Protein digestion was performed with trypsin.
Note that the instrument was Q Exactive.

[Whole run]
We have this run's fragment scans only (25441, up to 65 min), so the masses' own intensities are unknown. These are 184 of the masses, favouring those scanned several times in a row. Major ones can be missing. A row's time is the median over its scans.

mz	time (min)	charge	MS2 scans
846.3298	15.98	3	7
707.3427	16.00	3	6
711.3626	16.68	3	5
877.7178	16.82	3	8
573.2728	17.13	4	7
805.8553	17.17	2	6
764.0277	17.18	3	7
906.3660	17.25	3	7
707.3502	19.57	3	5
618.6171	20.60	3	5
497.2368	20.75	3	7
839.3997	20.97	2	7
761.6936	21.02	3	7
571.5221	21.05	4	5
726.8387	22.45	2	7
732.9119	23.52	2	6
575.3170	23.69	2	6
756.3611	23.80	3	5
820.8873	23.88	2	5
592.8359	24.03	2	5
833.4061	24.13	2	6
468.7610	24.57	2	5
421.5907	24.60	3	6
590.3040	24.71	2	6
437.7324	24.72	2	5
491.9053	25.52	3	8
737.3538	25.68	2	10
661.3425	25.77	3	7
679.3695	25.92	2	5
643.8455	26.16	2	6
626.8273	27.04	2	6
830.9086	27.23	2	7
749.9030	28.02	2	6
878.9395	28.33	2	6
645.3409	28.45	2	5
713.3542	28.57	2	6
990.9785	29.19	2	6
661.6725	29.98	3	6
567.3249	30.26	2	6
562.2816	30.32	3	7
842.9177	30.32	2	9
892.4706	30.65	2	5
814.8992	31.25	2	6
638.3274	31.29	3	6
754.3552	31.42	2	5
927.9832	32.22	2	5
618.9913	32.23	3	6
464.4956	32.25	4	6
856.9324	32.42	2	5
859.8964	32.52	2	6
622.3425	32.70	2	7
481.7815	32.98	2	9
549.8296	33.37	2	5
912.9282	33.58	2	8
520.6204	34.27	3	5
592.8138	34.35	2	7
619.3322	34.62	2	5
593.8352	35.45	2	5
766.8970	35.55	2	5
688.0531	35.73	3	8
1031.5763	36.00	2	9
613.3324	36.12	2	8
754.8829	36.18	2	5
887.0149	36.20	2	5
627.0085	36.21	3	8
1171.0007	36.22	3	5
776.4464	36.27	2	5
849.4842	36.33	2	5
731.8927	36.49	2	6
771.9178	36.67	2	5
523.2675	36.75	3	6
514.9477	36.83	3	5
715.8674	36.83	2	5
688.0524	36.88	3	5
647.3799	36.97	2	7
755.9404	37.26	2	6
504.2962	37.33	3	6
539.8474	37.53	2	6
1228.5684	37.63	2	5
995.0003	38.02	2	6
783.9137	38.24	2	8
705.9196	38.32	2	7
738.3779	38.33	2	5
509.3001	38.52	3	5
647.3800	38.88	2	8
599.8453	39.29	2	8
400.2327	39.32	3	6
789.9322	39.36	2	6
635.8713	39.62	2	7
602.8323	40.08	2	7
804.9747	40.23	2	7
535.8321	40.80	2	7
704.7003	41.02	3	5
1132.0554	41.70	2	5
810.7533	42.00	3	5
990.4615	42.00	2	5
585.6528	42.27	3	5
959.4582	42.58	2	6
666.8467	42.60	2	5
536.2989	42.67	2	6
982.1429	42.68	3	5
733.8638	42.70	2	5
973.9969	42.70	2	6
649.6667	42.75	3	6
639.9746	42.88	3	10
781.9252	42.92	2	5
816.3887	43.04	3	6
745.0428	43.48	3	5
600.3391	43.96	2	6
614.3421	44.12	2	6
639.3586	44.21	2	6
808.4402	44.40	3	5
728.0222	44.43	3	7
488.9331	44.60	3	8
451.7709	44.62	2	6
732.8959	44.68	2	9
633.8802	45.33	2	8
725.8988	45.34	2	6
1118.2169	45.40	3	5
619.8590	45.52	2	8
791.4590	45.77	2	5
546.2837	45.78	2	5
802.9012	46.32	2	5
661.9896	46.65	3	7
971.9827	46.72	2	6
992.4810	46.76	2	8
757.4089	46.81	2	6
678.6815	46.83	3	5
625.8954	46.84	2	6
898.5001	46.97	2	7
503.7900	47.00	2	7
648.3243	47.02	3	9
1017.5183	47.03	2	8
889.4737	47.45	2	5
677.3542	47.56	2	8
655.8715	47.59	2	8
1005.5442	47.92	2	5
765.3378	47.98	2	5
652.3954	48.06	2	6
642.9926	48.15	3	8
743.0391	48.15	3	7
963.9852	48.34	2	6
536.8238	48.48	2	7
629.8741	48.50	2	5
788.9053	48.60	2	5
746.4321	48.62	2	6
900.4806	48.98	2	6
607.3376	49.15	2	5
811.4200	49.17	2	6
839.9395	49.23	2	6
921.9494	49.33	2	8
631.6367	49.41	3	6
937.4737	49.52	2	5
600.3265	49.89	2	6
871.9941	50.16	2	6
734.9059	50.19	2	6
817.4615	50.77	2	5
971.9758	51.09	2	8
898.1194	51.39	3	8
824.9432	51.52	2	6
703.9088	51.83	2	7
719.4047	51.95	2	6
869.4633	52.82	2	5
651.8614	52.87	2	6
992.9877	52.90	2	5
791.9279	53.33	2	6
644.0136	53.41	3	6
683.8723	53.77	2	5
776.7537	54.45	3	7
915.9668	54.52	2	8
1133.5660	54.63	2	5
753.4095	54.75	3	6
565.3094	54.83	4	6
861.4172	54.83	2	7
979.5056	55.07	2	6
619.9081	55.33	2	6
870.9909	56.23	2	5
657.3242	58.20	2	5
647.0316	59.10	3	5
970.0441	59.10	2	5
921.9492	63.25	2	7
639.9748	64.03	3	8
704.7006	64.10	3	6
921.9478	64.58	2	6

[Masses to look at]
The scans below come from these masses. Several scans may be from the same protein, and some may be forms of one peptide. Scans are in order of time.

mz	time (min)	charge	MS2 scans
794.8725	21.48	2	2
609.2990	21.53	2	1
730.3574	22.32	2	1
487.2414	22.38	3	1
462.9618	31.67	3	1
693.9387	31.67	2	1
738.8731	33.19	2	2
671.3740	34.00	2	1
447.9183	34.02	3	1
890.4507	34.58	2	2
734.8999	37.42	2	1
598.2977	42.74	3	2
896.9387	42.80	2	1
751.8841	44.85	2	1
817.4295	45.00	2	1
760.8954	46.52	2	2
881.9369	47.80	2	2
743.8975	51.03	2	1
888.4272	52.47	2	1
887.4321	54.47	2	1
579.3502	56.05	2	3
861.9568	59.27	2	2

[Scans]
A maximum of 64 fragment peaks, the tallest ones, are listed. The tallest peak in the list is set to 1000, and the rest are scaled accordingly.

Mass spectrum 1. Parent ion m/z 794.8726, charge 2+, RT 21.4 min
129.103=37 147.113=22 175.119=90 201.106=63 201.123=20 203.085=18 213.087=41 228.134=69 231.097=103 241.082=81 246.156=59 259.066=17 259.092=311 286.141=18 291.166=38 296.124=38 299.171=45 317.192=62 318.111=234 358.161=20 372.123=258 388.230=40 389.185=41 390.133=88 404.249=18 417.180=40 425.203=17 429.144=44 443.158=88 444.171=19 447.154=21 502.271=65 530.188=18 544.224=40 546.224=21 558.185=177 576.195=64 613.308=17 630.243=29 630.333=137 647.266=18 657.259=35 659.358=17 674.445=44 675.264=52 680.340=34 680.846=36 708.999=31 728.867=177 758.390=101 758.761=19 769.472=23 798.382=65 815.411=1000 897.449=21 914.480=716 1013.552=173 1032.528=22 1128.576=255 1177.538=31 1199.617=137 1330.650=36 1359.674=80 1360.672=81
Rank 1: EEMADVVGQQNAAAR [0.99]
Ions assigned: 175.119 [y1], 246.156 [y2], 317.192 [y3], 388.230 [y4], 502.271 [y5], 630.333 [y6], 758.390 [y7], 815.411 [y8], 914.480 [y9], 1013.552 [y10], 1128.576 [y11], 1199.617 [y12], 1330.650 [y13], 259.092 [b2], 390.133 [b3], 576.195 [b5], 675.264 [b6], 613.308 [y6-NH3], 798.382 [y8-NH3], 897.449 [y9-NH3], 241.082 [b2-H2O], 372.123 [b3-H2O], 443.158 [b4-H2O], 558.185 [b5-H2O], 657.259 [b6-H2O], 231.097 [a2], 647.266 [a6], 203.085 [int MA], 286.141 [int ADV], 318.111 [int MAD], 417.180 [int MADV], 447.154 [int EMAD]

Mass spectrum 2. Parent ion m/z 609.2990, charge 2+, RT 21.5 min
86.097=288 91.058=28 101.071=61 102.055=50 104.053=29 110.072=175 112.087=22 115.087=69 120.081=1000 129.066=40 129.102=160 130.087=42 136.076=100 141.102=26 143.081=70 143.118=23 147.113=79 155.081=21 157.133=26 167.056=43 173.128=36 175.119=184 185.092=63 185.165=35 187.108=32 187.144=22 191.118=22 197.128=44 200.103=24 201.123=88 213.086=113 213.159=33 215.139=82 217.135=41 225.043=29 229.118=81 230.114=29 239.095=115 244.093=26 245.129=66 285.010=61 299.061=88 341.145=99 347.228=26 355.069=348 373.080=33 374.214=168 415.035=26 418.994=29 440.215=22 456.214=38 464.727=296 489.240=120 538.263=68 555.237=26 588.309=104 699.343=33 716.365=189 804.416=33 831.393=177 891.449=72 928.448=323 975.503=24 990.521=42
Rank 1: AAFPDQVDAQR [0.99]
Ions assigned: 175.119 [y1], 374.214 [y3], 489.240 [y4], 588.309 [y5], 716.365 [y6], 831.393 [y7], 928.448 [y8], 464.727 [y8++], 538.263 [y9++], 143.081 [b2], 699.343 [y6-NH3], 456.214 [y8-NH3++], 115.087 [a2], 185.092 [int PD-CO], 200.103 [int AQ], 213.086 [int PD], 217.135 [int FP-CO], 244.093 [int DQ], 245.129 [int FP], 341.145 [int PDQ], 440.215 [int PDQV], 555.237 [int PDQVD], 101.071 [Imm-Q], 112.087 [Imm-R-NH3], 120.081 [Imm-F]

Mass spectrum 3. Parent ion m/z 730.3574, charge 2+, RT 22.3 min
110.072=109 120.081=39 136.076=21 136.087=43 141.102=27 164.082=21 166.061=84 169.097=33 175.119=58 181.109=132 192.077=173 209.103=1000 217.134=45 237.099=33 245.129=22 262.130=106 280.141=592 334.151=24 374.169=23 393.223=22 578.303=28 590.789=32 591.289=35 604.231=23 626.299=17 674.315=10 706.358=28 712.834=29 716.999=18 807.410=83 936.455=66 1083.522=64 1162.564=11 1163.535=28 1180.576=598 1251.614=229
Rank 1: AHAPFETQANFAR [0.99]
Ions assigned: 175.119 [y1], 393.223 [y3], 578.303 [y5], 706.358 [y6], 807.410 [y7], 936.455 [y8], 1083.522 [y9], 1180.576 [y10], 590.789 [y10++], 1251.614 [y11], 209.103 [b2], 280.141 [b3], 1162.564 [y10-H2O], 1163.535 [y10-NH3], 262.130 [b3-H2O], 181.109 [a2], 141.102 [int AP-CO], 169.097 [int AP], 217.134 [int PF-CO], 245.129 [int PF], 374.169 [int PFE], 674.315 [int PFETQA], 110.072 [Imm-H], 120.081 [Imm-F], 591.289 [y10++ isotope]

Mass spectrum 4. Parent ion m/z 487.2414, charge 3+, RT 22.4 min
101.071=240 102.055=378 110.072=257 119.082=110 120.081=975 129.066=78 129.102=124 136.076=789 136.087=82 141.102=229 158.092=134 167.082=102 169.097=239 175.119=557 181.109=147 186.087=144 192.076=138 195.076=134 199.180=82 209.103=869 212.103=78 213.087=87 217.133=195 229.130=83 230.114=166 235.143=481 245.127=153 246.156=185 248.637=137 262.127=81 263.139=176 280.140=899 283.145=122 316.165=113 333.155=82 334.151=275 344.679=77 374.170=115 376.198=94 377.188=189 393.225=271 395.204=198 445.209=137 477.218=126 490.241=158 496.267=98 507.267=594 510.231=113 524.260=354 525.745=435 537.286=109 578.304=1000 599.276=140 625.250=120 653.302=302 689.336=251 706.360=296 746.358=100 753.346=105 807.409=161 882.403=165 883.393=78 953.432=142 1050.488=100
The same neutral mass as scan 3, at another charge and at about the same time. The peaks in common include scan 3's b2, b3, y1, y3, y5, y6 and y7.
Rank 1: AHAPFETQANFAR [0.99]
Ions assigned: 175.119 [y1], 246.156 [y2], 393.225 [y3], 507.267 [y4], 578.304 [y5], 706.360 [y6], 807.409 [y7], 209.103 [b2], 280.140 [b3], 377.188 [b4], 524.260 [b5], 653.302 [b6], 882.403 [b8], 158.092 [y1-NH3], 229.130 [y2-NH3], 376.198 [y3-NH3], 490.241 [y4-NH3], 689.336 [y6-NH3], 395.204 [y7-H2O++], 262.127 [b3-H2O], 599.276 [b11-NH3++], 181.109 [a2], 496.267 [a5], 141.102 [int AP-CO], 169.097 [int AP], 186.087 [int AN], 212.103 [int TQ-H2O], 217.133 [int PF-CO], 230.114 [int TQ], 245.127 [int PF], 316.165 [int APF], 333.155 [int ANF], 374.170 [int PFE], 445.209 [int APFE], 101.071 [Imm-Q], 102.055 [Imm-E], 110.072 [Imm-H], 120.081 [Imm-F]

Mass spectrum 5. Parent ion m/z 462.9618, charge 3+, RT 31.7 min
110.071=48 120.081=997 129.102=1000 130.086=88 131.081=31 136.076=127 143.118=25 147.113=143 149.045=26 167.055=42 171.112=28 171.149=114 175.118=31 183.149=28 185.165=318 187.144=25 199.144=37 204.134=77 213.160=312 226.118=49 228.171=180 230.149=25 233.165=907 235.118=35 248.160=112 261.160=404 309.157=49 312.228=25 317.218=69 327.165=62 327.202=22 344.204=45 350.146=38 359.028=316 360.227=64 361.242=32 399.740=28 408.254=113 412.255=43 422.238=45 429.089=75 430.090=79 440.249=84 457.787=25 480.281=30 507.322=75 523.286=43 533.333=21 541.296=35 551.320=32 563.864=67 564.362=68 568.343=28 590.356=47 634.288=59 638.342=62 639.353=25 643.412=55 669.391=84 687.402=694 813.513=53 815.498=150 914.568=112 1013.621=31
Rank 1: LFIVVKPGATLTK [0.99]
Ions assigned: 147.113 [y1], 248.160 [y2], 361.242 [y3], 533.333 [y5], 590.356 [y6], 687.402 [y7], 344.204 [y7++], 815.498 [y8], 408.254 [y8++], 914.568 [y9], 457.787 [y9++], 1013.621 [y10], 507.322 [y10++], 563.864 [y11++], 261.160 [b2], 129.102 [y1-H2O], 130.086 [y1-NH3], 230.149 [y2-H2O], 669.391 [y7-H2O], 399.740 [y8-NH3++], 233.165 [a2], 171.149 [int VV-CO], 185.165 [int IV-CO], 199.144 [int VV], 213.160 [int IV], 226.118 [int PGA], 228.171 [int VK], 312.228 [int IVV], 327.165 [int PGAT], 360.227 [int FIV], 440.249 [int PGATL], 541.296 [int PGATLT], 120.081 [Imm-F], 564.362 [y11++ isotope]

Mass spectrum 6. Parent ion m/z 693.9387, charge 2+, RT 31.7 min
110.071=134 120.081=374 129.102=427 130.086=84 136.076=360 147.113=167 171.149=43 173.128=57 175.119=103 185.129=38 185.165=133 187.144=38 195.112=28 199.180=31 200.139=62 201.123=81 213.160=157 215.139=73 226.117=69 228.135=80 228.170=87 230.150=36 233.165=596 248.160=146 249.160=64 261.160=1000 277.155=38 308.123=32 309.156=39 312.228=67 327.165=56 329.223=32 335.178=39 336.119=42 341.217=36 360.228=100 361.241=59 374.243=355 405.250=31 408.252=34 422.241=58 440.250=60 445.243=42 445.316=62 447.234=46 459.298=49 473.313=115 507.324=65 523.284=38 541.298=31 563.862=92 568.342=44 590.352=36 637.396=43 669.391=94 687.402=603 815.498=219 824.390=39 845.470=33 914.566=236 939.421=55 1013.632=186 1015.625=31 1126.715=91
The same neutral mass as scan 5, in a different charge state and at about the same time. Shared peaks include scan 5's y6, y7, y8, y8++, y9, y10, y10++ and y11++.
Rank 1: LFIVVKPGATLTK [0.99]
Ions assigned: 147.113 [y1], 248.160 [y2], 361.241 [y3], 590.352 [y6], 687.402 [y7], 815.498 [y8], 408.252 [y8++], 914.566 [y9], 1013.632 [y10], 507.324 [y10++], 1126.715 [y11], 563.862 [y11++], 637.396 [y12++], 261.160 [b2], 374.243 [b3], 473.313 [b4], 129.102 [y1-H2O], 130.086 [y1-NH3], 230.150 [y2-H2O], 669.391 [y7-H2O], 233.165 [a2], 445.316 [a4], 185.165 [int IV-CO], 187.144 [int TL-CO], 213.160 [int IV], 215.139 [int TL], 226.117 [int PGA], 228.170 [int VK], 312.228 [int IVV], 327.165 [int PGAT], 360.228 [int FIV], 440.250 [int PGATL], 459.298 [int FIVV], 541.298 [int PGATLT], 120.081 [Imm-F]

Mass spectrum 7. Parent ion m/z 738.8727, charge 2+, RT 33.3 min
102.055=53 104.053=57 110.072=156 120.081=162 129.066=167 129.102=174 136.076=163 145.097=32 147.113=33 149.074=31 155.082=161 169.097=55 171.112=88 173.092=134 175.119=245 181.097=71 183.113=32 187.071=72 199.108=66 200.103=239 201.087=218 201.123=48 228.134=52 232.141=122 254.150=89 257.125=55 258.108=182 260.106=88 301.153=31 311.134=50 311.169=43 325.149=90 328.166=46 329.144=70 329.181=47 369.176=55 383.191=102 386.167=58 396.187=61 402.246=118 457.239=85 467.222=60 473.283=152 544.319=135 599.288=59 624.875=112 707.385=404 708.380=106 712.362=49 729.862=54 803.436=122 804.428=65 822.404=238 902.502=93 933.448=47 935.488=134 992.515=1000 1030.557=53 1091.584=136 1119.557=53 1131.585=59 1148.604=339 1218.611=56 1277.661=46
Rank 1: GAAEGVGLDYAAGLGR [0.99]
Ions assigned: 175.119 [y1], 232.141 [y2], 402.246 [y4], 473.283 [y5], 544.319 [y6], 707.385 [y7], 822.404 [y8], 935.488 [y9], 992.515 [y10], 1091.584 [y11], 1148.604 [y12], 129.066 [b2], 200.103 [b3], 329.144 [b4], 386.167 [b5], 1131.585 [y12-NH3], 311.134 [b4-H2O], 467.222 [b6-H2O], 301.153 [a4], 171.112 [int GL], 173.092 [int AE-CO], 187.071 [int EG], 201.087 [int AE], 228.134 [int GLG], 258.108 [int AEG], 102.055 [Imm-E], 136.076 [Imm-Y]

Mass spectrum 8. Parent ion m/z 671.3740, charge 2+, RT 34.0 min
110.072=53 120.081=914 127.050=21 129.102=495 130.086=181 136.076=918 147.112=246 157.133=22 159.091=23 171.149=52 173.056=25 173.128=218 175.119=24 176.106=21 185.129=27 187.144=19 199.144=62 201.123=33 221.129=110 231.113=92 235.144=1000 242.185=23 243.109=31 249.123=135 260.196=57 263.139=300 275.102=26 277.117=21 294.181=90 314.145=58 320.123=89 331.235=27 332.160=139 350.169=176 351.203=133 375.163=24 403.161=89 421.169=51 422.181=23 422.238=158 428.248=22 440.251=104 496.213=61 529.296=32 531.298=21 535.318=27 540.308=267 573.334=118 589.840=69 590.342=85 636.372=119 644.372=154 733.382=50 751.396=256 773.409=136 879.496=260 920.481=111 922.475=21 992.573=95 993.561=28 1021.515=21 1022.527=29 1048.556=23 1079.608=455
Rank 1: YVSLKDTIAGFK [0.99]
Ions assigned: 147.112 [y1], 294.181 [y2], 351.203 [y3], 422.238 [y4], 535.318 [y5], 636.372 [y6], 751.396 [y7], 879.496 [y8], 440.251 [y8++], 992.573 [y9], 1079.608 [y10], 540.308 [y10++], 589.840 [y11++], 263.139 [b2], 350.169 [b3], 1048.556 [b10], 129.102 [y1-H2O], 130.086 [y1-NH3], 733.382 [y7-H2O], 531.298 [y10-H2O++], 332.160 [b3-H2O], 573.334 [b5-H2O], 235.144 [a2], 157.133 [int IA-CO], 173.128 [int SL-CO], 185.129 [int IA], 201.123 [int SL], 242.185 [int LK], 120.081 [Imm-F], 136.076 [Imm-Y], 590.342 [y11++ isotope]

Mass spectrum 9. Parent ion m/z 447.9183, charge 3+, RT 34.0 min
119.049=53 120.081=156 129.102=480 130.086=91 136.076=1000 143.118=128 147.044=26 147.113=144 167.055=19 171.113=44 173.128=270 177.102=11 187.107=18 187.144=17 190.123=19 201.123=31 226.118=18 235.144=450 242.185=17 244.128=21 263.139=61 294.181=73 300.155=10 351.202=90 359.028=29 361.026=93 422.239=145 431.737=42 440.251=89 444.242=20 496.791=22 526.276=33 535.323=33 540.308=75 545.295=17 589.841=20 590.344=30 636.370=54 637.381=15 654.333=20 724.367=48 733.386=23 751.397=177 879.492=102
The same neutral mass as scan 8, in a different charge state and at about the same time. Shared peaks include scan 8's y4, y5, y6, y7, y8, y8++, y10++ and y11++.
Rank 1: YVSLKDTIAGFK [0.99]
Ions assigned: 147.113 [y1], 294.181 [y2], 351.202 [y3], 422.239 [y4], 535.323 [y5], 636.370 [y6], 751.397 [y7], 879.492 [y8], 440.251 [y8++], 496.791 [y9++], 540.308 [y10++], 589.841 [y11++], 263.139 [b2], 129.102 [y1-H2O], 130.086 [y1-NH3], 733.386 [y7-H2O], 431.737 [y8-NH3++], 235.144 [a2], 173.128 [int SL-CO], 187.107 [int VS], 201.123 [int SL], 242.185 [int LK], 244.128 [int KD], 444.242 [int SLKD], 120.081 [Imm-F], 136.076 [Imm-Y]

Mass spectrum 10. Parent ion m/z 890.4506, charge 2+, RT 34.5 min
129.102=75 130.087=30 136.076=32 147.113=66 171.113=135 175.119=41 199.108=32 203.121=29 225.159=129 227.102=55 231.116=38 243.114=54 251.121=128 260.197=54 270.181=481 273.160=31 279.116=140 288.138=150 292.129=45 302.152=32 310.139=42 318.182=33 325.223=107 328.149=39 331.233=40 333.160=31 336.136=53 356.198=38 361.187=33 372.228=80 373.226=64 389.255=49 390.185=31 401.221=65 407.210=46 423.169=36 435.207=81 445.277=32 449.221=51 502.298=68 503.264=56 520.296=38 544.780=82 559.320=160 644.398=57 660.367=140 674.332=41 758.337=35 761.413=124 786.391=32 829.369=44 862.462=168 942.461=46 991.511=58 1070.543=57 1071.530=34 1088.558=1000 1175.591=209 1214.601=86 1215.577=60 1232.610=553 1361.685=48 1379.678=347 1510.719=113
Rank 1: IGVMFGSPETTTGGNALK [0.99]
Ions assigned: 147.113 [y1], 260.197 [y2], 331.233 [y3], 445.277 [y4], 502.298 [y5], 559.320 [y6], 660.367 [y7], 761.413 [y8], 862.462 [y9], 991.511 [y10], 1088.558 [y11], 544.780 [y11++], 1175.591 [y12], 1232.610 [y13], 1379.678 [y14], 1510.719 [y15], 171.113 [b2], 270.181 [b3], 401.221 [b4], 129.102 [y1-H2O], 130.087 [y1-NH3], 1070.543 [y11-H2O], 1071.530 [y11-NH3], 1214.601 [y13-H2O], 1215.577 [y13-NH3], 674.332 [b7-H2O], 373.226 [a4], 199.108 [int PE-CO], 203.121 [int VM-CO], 227.102 [int PE], 231.116 [int VM], 251.121 [int MF-CO], 279.116 [int MF], 288.138 [int GVM], 292.129 [int FGS], 310.139 [int PET-H2O], 328.149 [int PET], 336.136 [int MFG], 423.169 [int MFGS], 435.207 [int GVMF]

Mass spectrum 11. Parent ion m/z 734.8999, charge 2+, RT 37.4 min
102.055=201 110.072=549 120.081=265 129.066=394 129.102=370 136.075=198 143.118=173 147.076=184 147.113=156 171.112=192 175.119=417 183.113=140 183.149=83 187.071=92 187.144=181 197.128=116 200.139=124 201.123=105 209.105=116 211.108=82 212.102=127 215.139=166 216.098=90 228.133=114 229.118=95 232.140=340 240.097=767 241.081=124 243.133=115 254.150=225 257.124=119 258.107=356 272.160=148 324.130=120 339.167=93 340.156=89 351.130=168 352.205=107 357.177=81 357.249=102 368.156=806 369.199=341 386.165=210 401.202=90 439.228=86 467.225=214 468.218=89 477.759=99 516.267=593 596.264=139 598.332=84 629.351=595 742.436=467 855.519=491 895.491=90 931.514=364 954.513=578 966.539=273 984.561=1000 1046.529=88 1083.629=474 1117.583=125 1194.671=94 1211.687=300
Rank 1: EQQVELLLFHGR [0.99]
Ions assigned: 175.119 [y1], 232.140 [y2], 369.199 [y3], 516.267 [y4], 629.351 [y5], 742.436 [y6], 855.519 [y7], 984.561 [y8], 1083.629 [y9], 1211.687 [y10], 258.107 [b2], 386.165 [b3], 1194.671 [y10-NH3], 240.097 [b2-H2O], 241.081 [b2-NH3], 368.156 [b3-H2O], 467.225 [b4-H2O], 596.264 [b5-H2O], 102.055 [a1], 200.139 [int QV-CO], 201.123 [int VE-CO], 211.108 [int VE-H2O], 215.139 [int EL-CO], 228.133 [int QV], 229.118 [int VE], 243.133 [int EL], 257.124 [int QQ], 339.167 [int QVE-H2O], 357.177 [int QVE], 110.072 [Imm-H], 120.081 [Imm-F]

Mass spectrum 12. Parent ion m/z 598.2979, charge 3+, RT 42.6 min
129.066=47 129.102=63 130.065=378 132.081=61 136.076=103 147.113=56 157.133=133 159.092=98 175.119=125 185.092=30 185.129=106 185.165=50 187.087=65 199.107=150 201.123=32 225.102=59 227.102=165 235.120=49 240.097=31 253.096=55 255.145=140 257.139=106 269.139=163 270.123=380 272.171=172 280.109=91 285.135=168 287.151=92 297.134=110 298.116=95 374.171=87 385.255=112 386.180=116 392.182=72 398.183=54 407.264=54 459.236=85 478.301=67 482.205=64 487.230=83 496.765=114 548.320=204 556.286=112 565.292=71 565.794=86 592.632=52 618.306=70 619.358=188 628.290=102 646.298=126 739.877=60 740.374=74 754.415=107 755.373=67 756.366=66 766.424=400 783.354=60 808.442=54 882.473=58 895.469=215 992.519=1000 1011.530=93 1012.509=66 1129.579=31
Rank 1: QWTTFHPEFAYLPR [0.99]
Ions assigned: 175.119 [y1], 272.171 [y2], 385.255 [y3], 548.320 [y4], 619.358 [y5], 766.424 [y6], 895.469 [y7], 992.519 [y8], 496.765 [y8++], 1129.579 [y9], 565.292 [y9++], 739.877 [y12++], 255.145 [y2-NH3], 556.286 [y9-H2O++], 297.134 [b2-H2O], 298.116 [b2-NH3], 398.183 [b3-H2O], 646.298 [b5-H2O], 783.354 [b6-H2O], 392.182 [b6-H2O++], 287.151 [a2], 199.107 [int PE-CO], 227.102 [int PE], 235.120 [int HP], 257.139 [int FH-CO], 285.135 [int FH], 374.171 [int PEF], 386.180 [int TFH], 487.230 [int TTFH], 136.076 [Imm-Y], 159.092 [Imm-W], 565.794 [y9++ isotope], 740.374 [y12++ isotope]

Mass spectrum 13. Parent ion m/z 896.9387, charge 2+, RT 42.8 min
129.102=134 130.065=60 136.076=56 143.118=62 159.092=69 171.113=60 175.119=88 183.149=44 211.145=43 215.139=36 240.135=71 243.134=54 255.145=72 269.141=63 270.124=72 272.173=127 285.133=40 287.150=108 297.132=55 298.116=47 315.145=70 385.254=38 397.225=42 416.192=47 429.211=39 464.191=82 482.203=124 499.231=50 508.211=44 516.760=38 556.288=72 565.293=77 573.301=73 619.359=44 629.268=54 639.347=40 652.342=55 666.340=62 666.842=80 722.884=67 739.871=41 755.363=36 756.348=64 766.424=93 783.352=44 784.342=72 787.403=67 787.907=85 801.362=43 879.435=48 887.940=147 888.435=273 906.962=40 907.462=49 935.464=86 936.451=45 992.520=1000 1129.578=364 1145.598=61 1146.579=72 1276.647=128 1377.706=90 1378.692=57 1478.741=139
The same neutral mass as scan 12, at another charge and at about the same time. The peaks in common include scan 12's y2, y3, y5, y6, y8, y9, y9++ and y12++.
Rank 1: QWTTFHPEFAYLPR [0.90]
Ions assigned: 175.119 [y1], 272.173 [y2], 385.254 [y3], 619.359 [y5], 766.424 [y6], 992.520 [y8], 1129.578 [y9], 565.293 [y9++], 1276.647 [y10], 1377.706 [y11], 1478.741 [y12], 739.871 [y12++], 315.145 [b2], 416.192 [b3], 801.362 [b6], 255.145 [y2-NH3], 556.288 [y9-H2O++], 297.132 [b2-H2O], 298.116 [b2-NH3], 499.231 [b4-H2O], 783.352 [b6-H2O], 784.342 [b6-NH3], 287.150 [a2], 887.940 [parent-H2O++], 888.435 [parent-NH3++], 183.149 [int LP-CO], 211.145 [int LP], 285.133 [int FH], 136.076 [Imm-Y], 159.092 [Imm-W]

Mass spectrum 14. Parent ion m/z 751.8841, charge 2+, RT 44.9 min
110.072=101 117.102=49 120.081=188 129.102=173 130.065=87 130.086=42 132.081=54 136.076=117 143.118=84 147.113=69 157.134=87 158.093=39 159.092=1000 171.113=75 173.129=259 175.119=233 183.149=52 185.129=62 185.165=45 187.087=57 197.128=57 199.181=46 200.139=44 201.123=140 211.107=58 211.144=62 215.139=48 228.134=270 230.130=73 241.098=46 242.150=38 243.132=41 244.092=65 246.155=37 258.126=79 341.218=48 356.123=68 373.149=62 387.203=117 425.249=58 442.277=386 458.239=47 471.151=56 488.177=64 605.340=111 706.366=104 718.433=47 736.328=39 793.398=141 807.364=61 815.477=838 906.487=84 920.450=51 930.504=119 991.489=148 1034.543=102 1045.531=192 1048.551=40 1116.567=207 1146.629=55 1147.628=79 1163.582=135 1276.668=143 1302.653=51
Rank 1: SLWADDPLYPVAR [0.99]
Ions assigned: 175.119 [y1], 246.155 [y2], 442.277 [y4], 605.340 [y5], 815.477 [y7], 930.504 [y8], 1045.531 [y9], 1116.567 [y10], 1302.653 [y11], 201.123 [b2], 387.203 [b3], 458.239 [b4], 158.093 [y1-NH3], 425.249 [y4-NH3], 173.129 [a2], 143.118 [int VA-CO], 171.113 [int VA], 183.149 [int PL-CO], 197.128 [int PV], 211.144 [int PL], 230.130 [int WA-CO], 258.126 [int WA], 373.149 [int WAD], 488.177 [int WADD], 136.076 [Imm-Y], 159.092 [Imm-W]

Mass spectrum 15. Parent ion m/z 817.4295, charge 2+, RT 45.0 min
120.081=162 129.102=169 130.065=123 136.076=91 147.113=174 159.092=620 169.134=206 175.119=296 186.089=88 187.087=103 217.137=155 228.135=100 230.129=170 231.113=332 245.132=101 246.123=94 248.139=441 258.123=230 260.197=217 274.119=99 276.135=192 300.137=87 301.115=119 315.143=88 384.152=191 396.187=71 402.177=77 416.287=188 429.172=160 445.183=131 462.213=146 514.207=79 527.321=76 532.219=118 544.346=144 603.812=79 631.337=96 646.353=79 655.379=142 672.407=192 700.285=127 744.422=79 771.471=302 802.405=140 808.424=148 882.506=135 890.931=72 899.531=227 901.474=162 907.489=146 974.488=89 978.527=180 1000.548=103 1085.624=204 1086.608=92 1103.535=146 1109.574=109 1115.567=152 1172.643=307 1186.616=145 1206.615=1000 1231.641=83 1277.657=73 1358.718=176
Rank 1: QFWSWQVQQGVLK [0.99]
Ions assigned: 147.113 [y1], 260.197 [y2], 416.287 [y4], 544.346 [y5], 672.407 [y6], 771.471 [y7], 899.531 [y8], 1172.643 [y10], 1358.718 [y11], 276.135 [b2], 462.213 [b3], 129.102 [y1-H2O], 527.321 [y5-NH3], 655.379 [y6-NH3], 882.506 [y8-NH3], 258.123 [b2-H2O], 445.183 [b3-NH3], 532.219 [b4-NH3], 248.139 [a2], 808.424 [parent-H2O++], 186.089 [int QG], 228.135 [int QV], 246.123 [int WS-CO], 274.119 [int WS], 315.143 [int WQ], 402.177 [int SWQ], 120.081 [Imm-F], 159.092 [Imm-W]

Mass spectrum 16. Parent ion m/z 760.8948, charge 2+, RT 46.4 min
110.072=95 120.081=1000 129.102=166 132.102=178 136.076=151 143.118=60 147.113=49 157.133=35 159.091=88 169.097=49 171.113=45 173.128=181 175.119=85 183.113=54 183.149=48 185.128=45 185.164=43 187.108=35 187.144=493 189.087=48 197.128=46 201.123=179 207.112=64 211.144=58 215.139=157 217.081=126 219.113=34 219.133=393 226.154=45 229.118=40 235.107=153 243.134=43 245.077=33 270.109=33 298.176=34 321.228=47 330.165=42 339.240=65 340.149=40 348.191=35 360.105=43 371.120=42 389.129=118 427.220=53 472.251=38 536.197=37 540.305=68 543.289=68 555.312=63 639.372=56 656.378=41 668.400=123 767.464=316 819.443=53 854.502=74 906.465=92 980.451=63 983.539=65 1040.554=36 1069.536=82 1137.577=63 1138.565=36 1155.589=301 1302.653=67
Rank 1: KPLSELVSEGDFSL [0.99]
Ions assigned: 132.102 [y1], 219.133 [y2], 226.154 [b2], 339.240 [b3], 555.312 [b5], 668.400 [b6], 767.464 [b7], 854.502 [b8], 983.539 [b9], 1040.554 [b10], 1155.589 [b11], 1302.653 [b12], 201.123 [y2-H2O], 348.191 [y3-H2O], 321.228 [b3-H2O], 1137.577 [b11-H2O], 1138.565 [b11-NH3], 169.097 [int VS-H2O], 183.149 [int PL-CO], 187.108 [int VS], 189.087 [int SE-CO], 207.112 [int FS-CO], 211.144 [int PL], 215.139 [int EL-CO], 217.081 [int SE], 235.107 [int FS], 243.134 [int EL], 298.176 [int PLS], 330.165 [int LSE], 389.129 [int SEGD], 427.220 [int PLSE], 540.305 [int PLSEL], 639.372 [int PLSELV], 120.081 [Imm-F]

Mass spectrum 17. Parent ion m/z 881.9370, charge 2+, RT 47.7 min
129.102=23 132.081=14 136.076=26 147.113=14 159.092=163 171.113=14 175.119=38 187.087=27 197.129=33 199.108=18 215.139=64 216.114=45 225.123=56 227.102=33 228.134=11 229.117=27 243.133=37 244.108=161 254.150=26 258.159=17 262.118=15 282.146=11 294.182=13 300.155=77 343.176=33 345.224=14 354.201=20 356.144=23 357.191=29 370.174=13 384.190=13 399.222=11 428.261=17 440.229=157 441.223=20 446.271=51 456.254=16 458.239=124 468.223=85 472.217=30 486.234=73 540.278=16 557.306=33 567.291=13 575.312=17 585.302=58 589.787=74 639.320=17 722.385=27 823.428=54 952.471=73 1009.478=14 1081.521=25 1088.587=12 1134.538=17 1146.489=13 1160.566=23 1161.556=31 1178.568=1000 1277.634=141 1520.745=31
Rank 1: no reliable match

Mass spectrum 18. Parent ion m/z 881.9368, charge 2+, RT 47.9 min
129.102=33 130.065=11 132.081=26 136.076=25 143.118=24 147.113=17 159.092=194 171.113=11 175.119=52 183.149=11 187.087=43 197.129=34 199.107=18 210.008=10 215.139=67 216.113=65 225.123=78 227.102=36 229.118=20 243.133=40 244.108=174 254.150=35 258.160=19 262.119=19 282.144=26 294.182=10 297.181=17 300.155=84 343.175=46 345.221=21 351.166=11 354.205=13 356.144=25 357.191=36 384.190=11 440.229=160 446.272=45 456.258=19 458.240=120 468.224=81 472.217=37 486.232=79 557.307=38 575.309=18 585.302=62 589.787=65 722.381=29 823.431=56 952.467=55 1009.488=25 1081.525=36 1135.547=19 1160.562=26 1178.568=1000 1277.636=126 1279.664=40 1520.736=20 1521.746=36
Rank 1: ELGWVPEETFE(+14.02)SGLR [0.30]
Ions assigned: 175.119 [y1], 345.221 [y3], 575.309 [y5], 722.381 [y6], 823.431 [y7], 952.467 [y8], 1081.525 [y9], 1178.568 [y10], 589.787 [y10++], 1277.636 [y11], 1520.736 [y13], 243.133 [b2], 300.155 [b3], 486.232 [b4], 585.302 [b5], 557.307 [y5-H2O], 1160.562 [y10-H2O], 225.123 [b2-H2O], 282.144 [b3-H2O], 468.224 [b4-H2O], 215.139 [a2], 458.240 [a4], 143.118 [int LG-CO], 171.113 [int LG], 197.129 [int VP], 199.107 [int PE-CO], 216.113 [int GW-CO], 227.102 [int PE], 244.108 [int GW], 343.175 [int GWV], 356.144 [int PEE], 357.191 [int LGW], 440.229 [int GWVP], 456.258 [int LGWV], 159.092 [Imm-W], 1521.746 [y13 isotope]

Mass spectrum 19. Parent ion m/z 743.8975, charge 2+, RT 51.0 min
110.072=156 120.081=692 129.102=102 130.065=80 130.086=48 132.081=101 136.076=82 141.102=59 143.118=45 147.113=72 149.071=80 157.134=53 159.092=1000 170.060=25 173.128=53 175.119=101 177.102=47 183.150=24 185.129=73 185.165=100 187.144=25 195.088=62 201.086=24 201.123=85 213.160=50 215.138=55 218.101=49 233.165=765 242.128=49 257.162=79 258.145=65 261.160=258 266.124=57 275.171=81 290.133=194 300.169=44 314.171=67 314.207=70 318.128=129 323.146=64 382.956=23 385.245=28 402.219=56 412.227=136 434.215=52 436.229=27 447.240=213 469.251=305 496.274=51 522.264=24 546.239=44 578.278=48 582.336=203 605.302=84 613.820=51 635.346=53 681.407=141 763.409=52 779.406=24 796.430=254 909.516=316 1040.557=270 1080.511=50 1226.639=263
Rank 1: FIWMLDVIGHQK [0.99]
Ions assigned: 147.113 [y1], 275.171 [y2], 412.227 [y3], 469.251 [y4], 582.336 [y5], 681.407 [y6], 796.430 [y7], 909.516 [y8], 1040.557 [y9], 1226.639 [y10], 613.820 [y10++], 261.160 [b2], 447.240 [b3], 578.278 [b4], 129.102 [y1-H2O], 130.086 [y1-NH3], 257.162 [y2-H2O], 258.145 [y2-NH3], 779.406 [y7-NH3], 605.302 [y10-NH3++], 233.165 [a2], 185.165 [int VI-CO], 195.088 [int GH], 213.160 [int VI], 266.124 [int HQ], 290.133 [int WM-CO], 300.169 [int IW], 318.128 [int WM], 323.146 [int GHQ], 436.229 [int IGHQ], 546.239 [int WMLD], 110.072 [Imm-H], 120.081 [Imm-F], 159.092 [Imm-W]

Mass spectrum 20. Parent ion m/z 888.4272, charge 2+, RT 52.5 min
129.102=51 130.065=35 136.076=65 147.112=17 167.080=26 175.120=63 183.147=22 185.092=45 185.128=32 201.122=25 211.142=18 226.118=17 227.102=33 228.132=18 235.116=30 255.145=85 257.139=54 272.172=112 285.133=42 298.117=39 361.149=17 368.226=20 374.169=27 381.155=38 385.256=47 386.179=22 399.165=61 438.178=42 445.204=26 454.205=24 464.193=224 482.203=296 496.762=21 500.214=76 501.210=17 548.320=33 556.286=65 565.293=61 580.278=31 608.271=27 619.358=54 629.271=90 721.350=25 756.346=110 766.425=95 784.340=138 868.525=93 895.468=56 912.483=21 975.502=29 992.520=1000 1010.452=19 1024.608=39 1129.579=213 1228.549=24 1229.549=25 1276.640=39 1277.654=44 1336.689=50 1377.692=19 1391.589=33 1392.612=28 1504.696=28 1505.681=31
Against scan 13, this peptide measures about 17.02 Da lighter. The peaks in common include scan 13's y3, y5, y6, y8, y9, y9++, y10 and y11. Moved by the same mass: that scan's b2 to 298.117, b3 to 399.165, b6 to 784.340.
Rank 1: (-17.03)-QWTTFHPEFAYLPR [0.99]
Ions assigned: 175.120 [y1], 272.172 [y2], 385.256 [y3], 548.320 [y4], 619.358 [y5], 766.425 [y6], 895.468 [y7], 992.520 [y8], 496.762 [y8++], 1129.579 [y9], 565.293 [y9++], 1276.640 [y10], 1377.692 [y11], 298.117 [b2], 399.165 [b3], 500.214 [b4], 784.340 [b6], 1010.452 [b8], 1228.549 [b10], 1391.589 [b11], 1504.696 [b12], 255.145 [y2-NH3], 368.226 [y3-NH3], 975.502 [y8-NH3], 556.286 [y9-H2O++], 381.155 [b3-H2O], 482.203 [b4-H2O], 629.271 [b5-H2O], 756.346 [a6], 211.142 [int LP], 227.102 [int PE], 257.139 [int FH-CO], 285.133 [int FH], 374.169 [int PEF], 386.179 [int TFH], 608.271 [int PEFAY], 136.076 [Imm-Y], 1229.549 [b10 isotope], 1277.654 [y10 isotope]

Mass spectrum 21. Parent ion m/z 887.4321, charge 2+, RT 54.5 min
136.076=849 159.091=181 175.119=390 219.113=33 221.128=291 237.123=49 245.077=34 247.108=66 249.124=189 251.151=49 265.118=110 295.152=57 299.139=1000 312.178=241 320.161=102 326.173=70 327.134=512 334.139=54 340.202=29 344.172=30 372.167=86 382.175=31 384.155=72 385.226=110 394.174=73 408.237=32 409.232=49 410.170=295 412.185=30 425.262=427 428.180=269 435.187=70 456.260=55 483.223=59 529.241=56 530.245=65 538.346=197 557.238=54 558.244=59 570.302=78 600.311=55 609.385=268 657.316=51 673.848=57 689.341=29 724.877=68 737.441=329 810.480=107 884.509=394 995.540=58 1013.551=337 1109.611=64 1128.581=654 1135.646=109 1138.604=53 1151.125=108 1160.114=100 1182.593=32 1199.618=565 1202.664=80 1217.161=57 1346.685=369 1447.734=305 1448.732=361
Rank 1: YYTFADEFQAILHR [0.99]
Ions assigned: 175.119 [y1], 312.178 [y2], 425.262 [y3], 538.346 [y4], 609.385 [y5], 737.441 [y6], 884.509 [y7], 1013.551 [y8], 1128.581 [y9], 1199.618 [y10], 600.311 [y10++], 1346.685 [y11], 673.848 [y11++], 1447.734 [y12], 327.134 [b2], 428.180 [b3], 295.152 [y2-NH3], 408.237 [y3-NH3], 995.540 [y8-H2O], 1182.593 [y10-NH3], 410.170 [b3-H2O], 557.238 [b4-H2O], 299.139 [a2], 219.113 [int FA], 221.128 [int TF-CO], 237.123 [int YT-CO], 245.077 [int DE], 247.108 [int YT-H2O], 249.124 [int TF], 251.151 [int LH], 265.118 [int YT], 320.161 [int TFA], 334.139 [int FAD], 394.174 [int YTF-H2O], 412.185 [int YTF], 435.187 [int TFAD], 483.223 [int YTFA], 136.076 [Imm-Y], 1448.732 [y12 isotope]

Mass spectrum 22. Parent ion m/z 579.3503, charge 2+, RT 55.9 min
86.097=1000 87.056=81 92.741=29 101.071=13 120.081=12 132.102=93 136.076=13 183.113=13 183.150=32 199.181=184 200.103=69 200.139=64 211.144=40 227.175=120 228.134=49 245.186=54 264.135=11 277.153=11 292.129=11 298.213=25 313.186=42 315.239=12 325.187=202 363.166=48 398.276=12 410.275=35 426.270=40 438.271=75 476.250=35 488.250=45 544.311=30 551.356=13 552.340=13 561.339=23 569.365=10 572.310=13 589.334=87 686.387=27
Rank 1: LIAQYPLNIL [0.99]
Ions assigned: 132.102 [y1], 245.186 [y2], 569.365 [y5], 227.175 [b2], 298.213 [b3], 426.270 [b4], 589.334 [b5], 686.387 [b6], 552.340 [y5-NH3], 572.310 [b5-NH3], 199.181 [a2], 398.276 [a4], 561.339 [a5], 183.150 [int PL-CO], 200.103 [int AQ], 200.139 [int LN-CO], 211.144 [int PL], 228.134 [int LN], 264.135 [int QY-CO], 292.129 [int QY], 313.186 [int IAQ], 325.187 [int PLN], 363.166 [int AQY], 438.271 [int PLNI], 476.250 [int IAQY], 488.250 [int YPLN], 86.097 [Imm-L/I], 87.056 [Imm-N], 101.071 [Imm-Q], 136.076 [Imm-Y]

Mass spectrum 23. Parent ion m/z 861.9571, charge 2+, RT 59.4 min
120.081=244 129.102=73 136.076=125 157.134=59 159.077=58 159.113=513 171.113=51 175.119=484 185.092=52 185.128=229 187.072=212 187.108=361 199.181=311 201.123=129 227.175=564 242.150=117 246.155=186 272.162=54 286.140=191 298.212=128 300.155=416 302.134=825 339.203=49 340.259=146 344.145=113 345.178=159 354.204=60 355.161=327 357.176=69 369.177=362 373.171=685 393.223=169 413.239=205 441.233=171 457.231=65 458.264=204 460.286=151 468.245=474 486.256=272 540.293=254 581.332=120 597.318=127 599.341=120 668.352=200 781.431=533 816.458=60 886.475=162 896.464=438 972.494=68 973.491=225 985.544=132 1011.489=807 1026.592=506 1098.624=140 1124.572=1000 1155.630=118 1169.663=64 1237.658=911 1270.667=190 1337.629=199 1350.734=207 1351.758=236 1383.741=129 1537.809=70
Rank 1: SVDALLIDDIQFFAR [0.99]
Ions assigned: 175.119 [y1], 246.155 [y2], 393.223 [y3], 540.293 [y4], 668.352 [y5], 781.431 [y6], 896.464 [y7], 1011.489 [y8], 1124.572 [y9], 1237.658 [y10], 1350.734 [y11], 187.108 [b2], 302.134 [b3], 373.171 [b4], 486.256 [b5], 599.341 [b6], 355.161 [b4-H2O], 468.245 [b5-H2O], 581.332 [b6-H2O], 159.113 [a2], 345.178 [a4], 458.264 [a5], 157.134 [int AL-CO], 159.077 [int DA-CO], 185.128 [int AL], 187.072 [int DA], 199.181 [int LL-CO], 227.175 [int LL], 242.150 [int IQ], 286.140 [int VDA], 298.212 [int ALL], 300.155 [int DAL], 340.259 [int LLI], 344.145 [int IDD], 357.176 [int DIQ], 413.239 [int DALL], 457.231 [int LIDD], 120.081 [Imm-F]

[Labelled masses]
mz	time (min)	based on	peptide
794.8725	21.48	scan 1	EEMADVVGQQNAAAR
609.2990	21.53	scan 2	AAFPDQVDAQR
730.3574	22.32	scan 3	AHAPFETQANFAR
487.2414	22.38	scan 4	AHAPFETQANFAR
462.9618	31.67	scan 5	LFIVVKPGATLTK
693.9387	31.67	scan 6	LFIVVKPGATLTK
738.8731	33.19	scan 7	GAAEGVGLDYAAGLGR
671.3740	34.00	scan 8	YVSLKDTIAGFK
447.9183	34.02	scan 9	YVSLKDTIAGFK
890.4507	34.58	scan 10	IGVMFGSPETTTGGNALK
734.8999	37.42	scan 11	EQQVELLLFHGR
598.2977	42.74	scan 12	QWTTFHPEFAYLPR
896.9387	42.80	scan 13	QWTTFHPEFAYLPR
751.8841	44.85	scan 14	SLWADDPLYPVAR
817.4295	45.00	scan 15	QFWSWQVQQGVLK
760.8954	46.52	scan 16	KPLSELVSEGDFSL
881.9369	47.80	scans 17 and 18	ELGWVPEETFE(+14.02)SGLR (only a guess)
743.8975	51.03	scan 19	FIWMLDVIGHQK
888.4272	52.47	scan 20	(-17.03)-QWTTFHPEFAYLPR
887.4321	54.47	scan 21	YYTFADEFQAILHR
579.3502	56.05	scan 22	LIAQYPLNIL
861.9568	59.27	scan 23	SVDALLIDDIQFFAR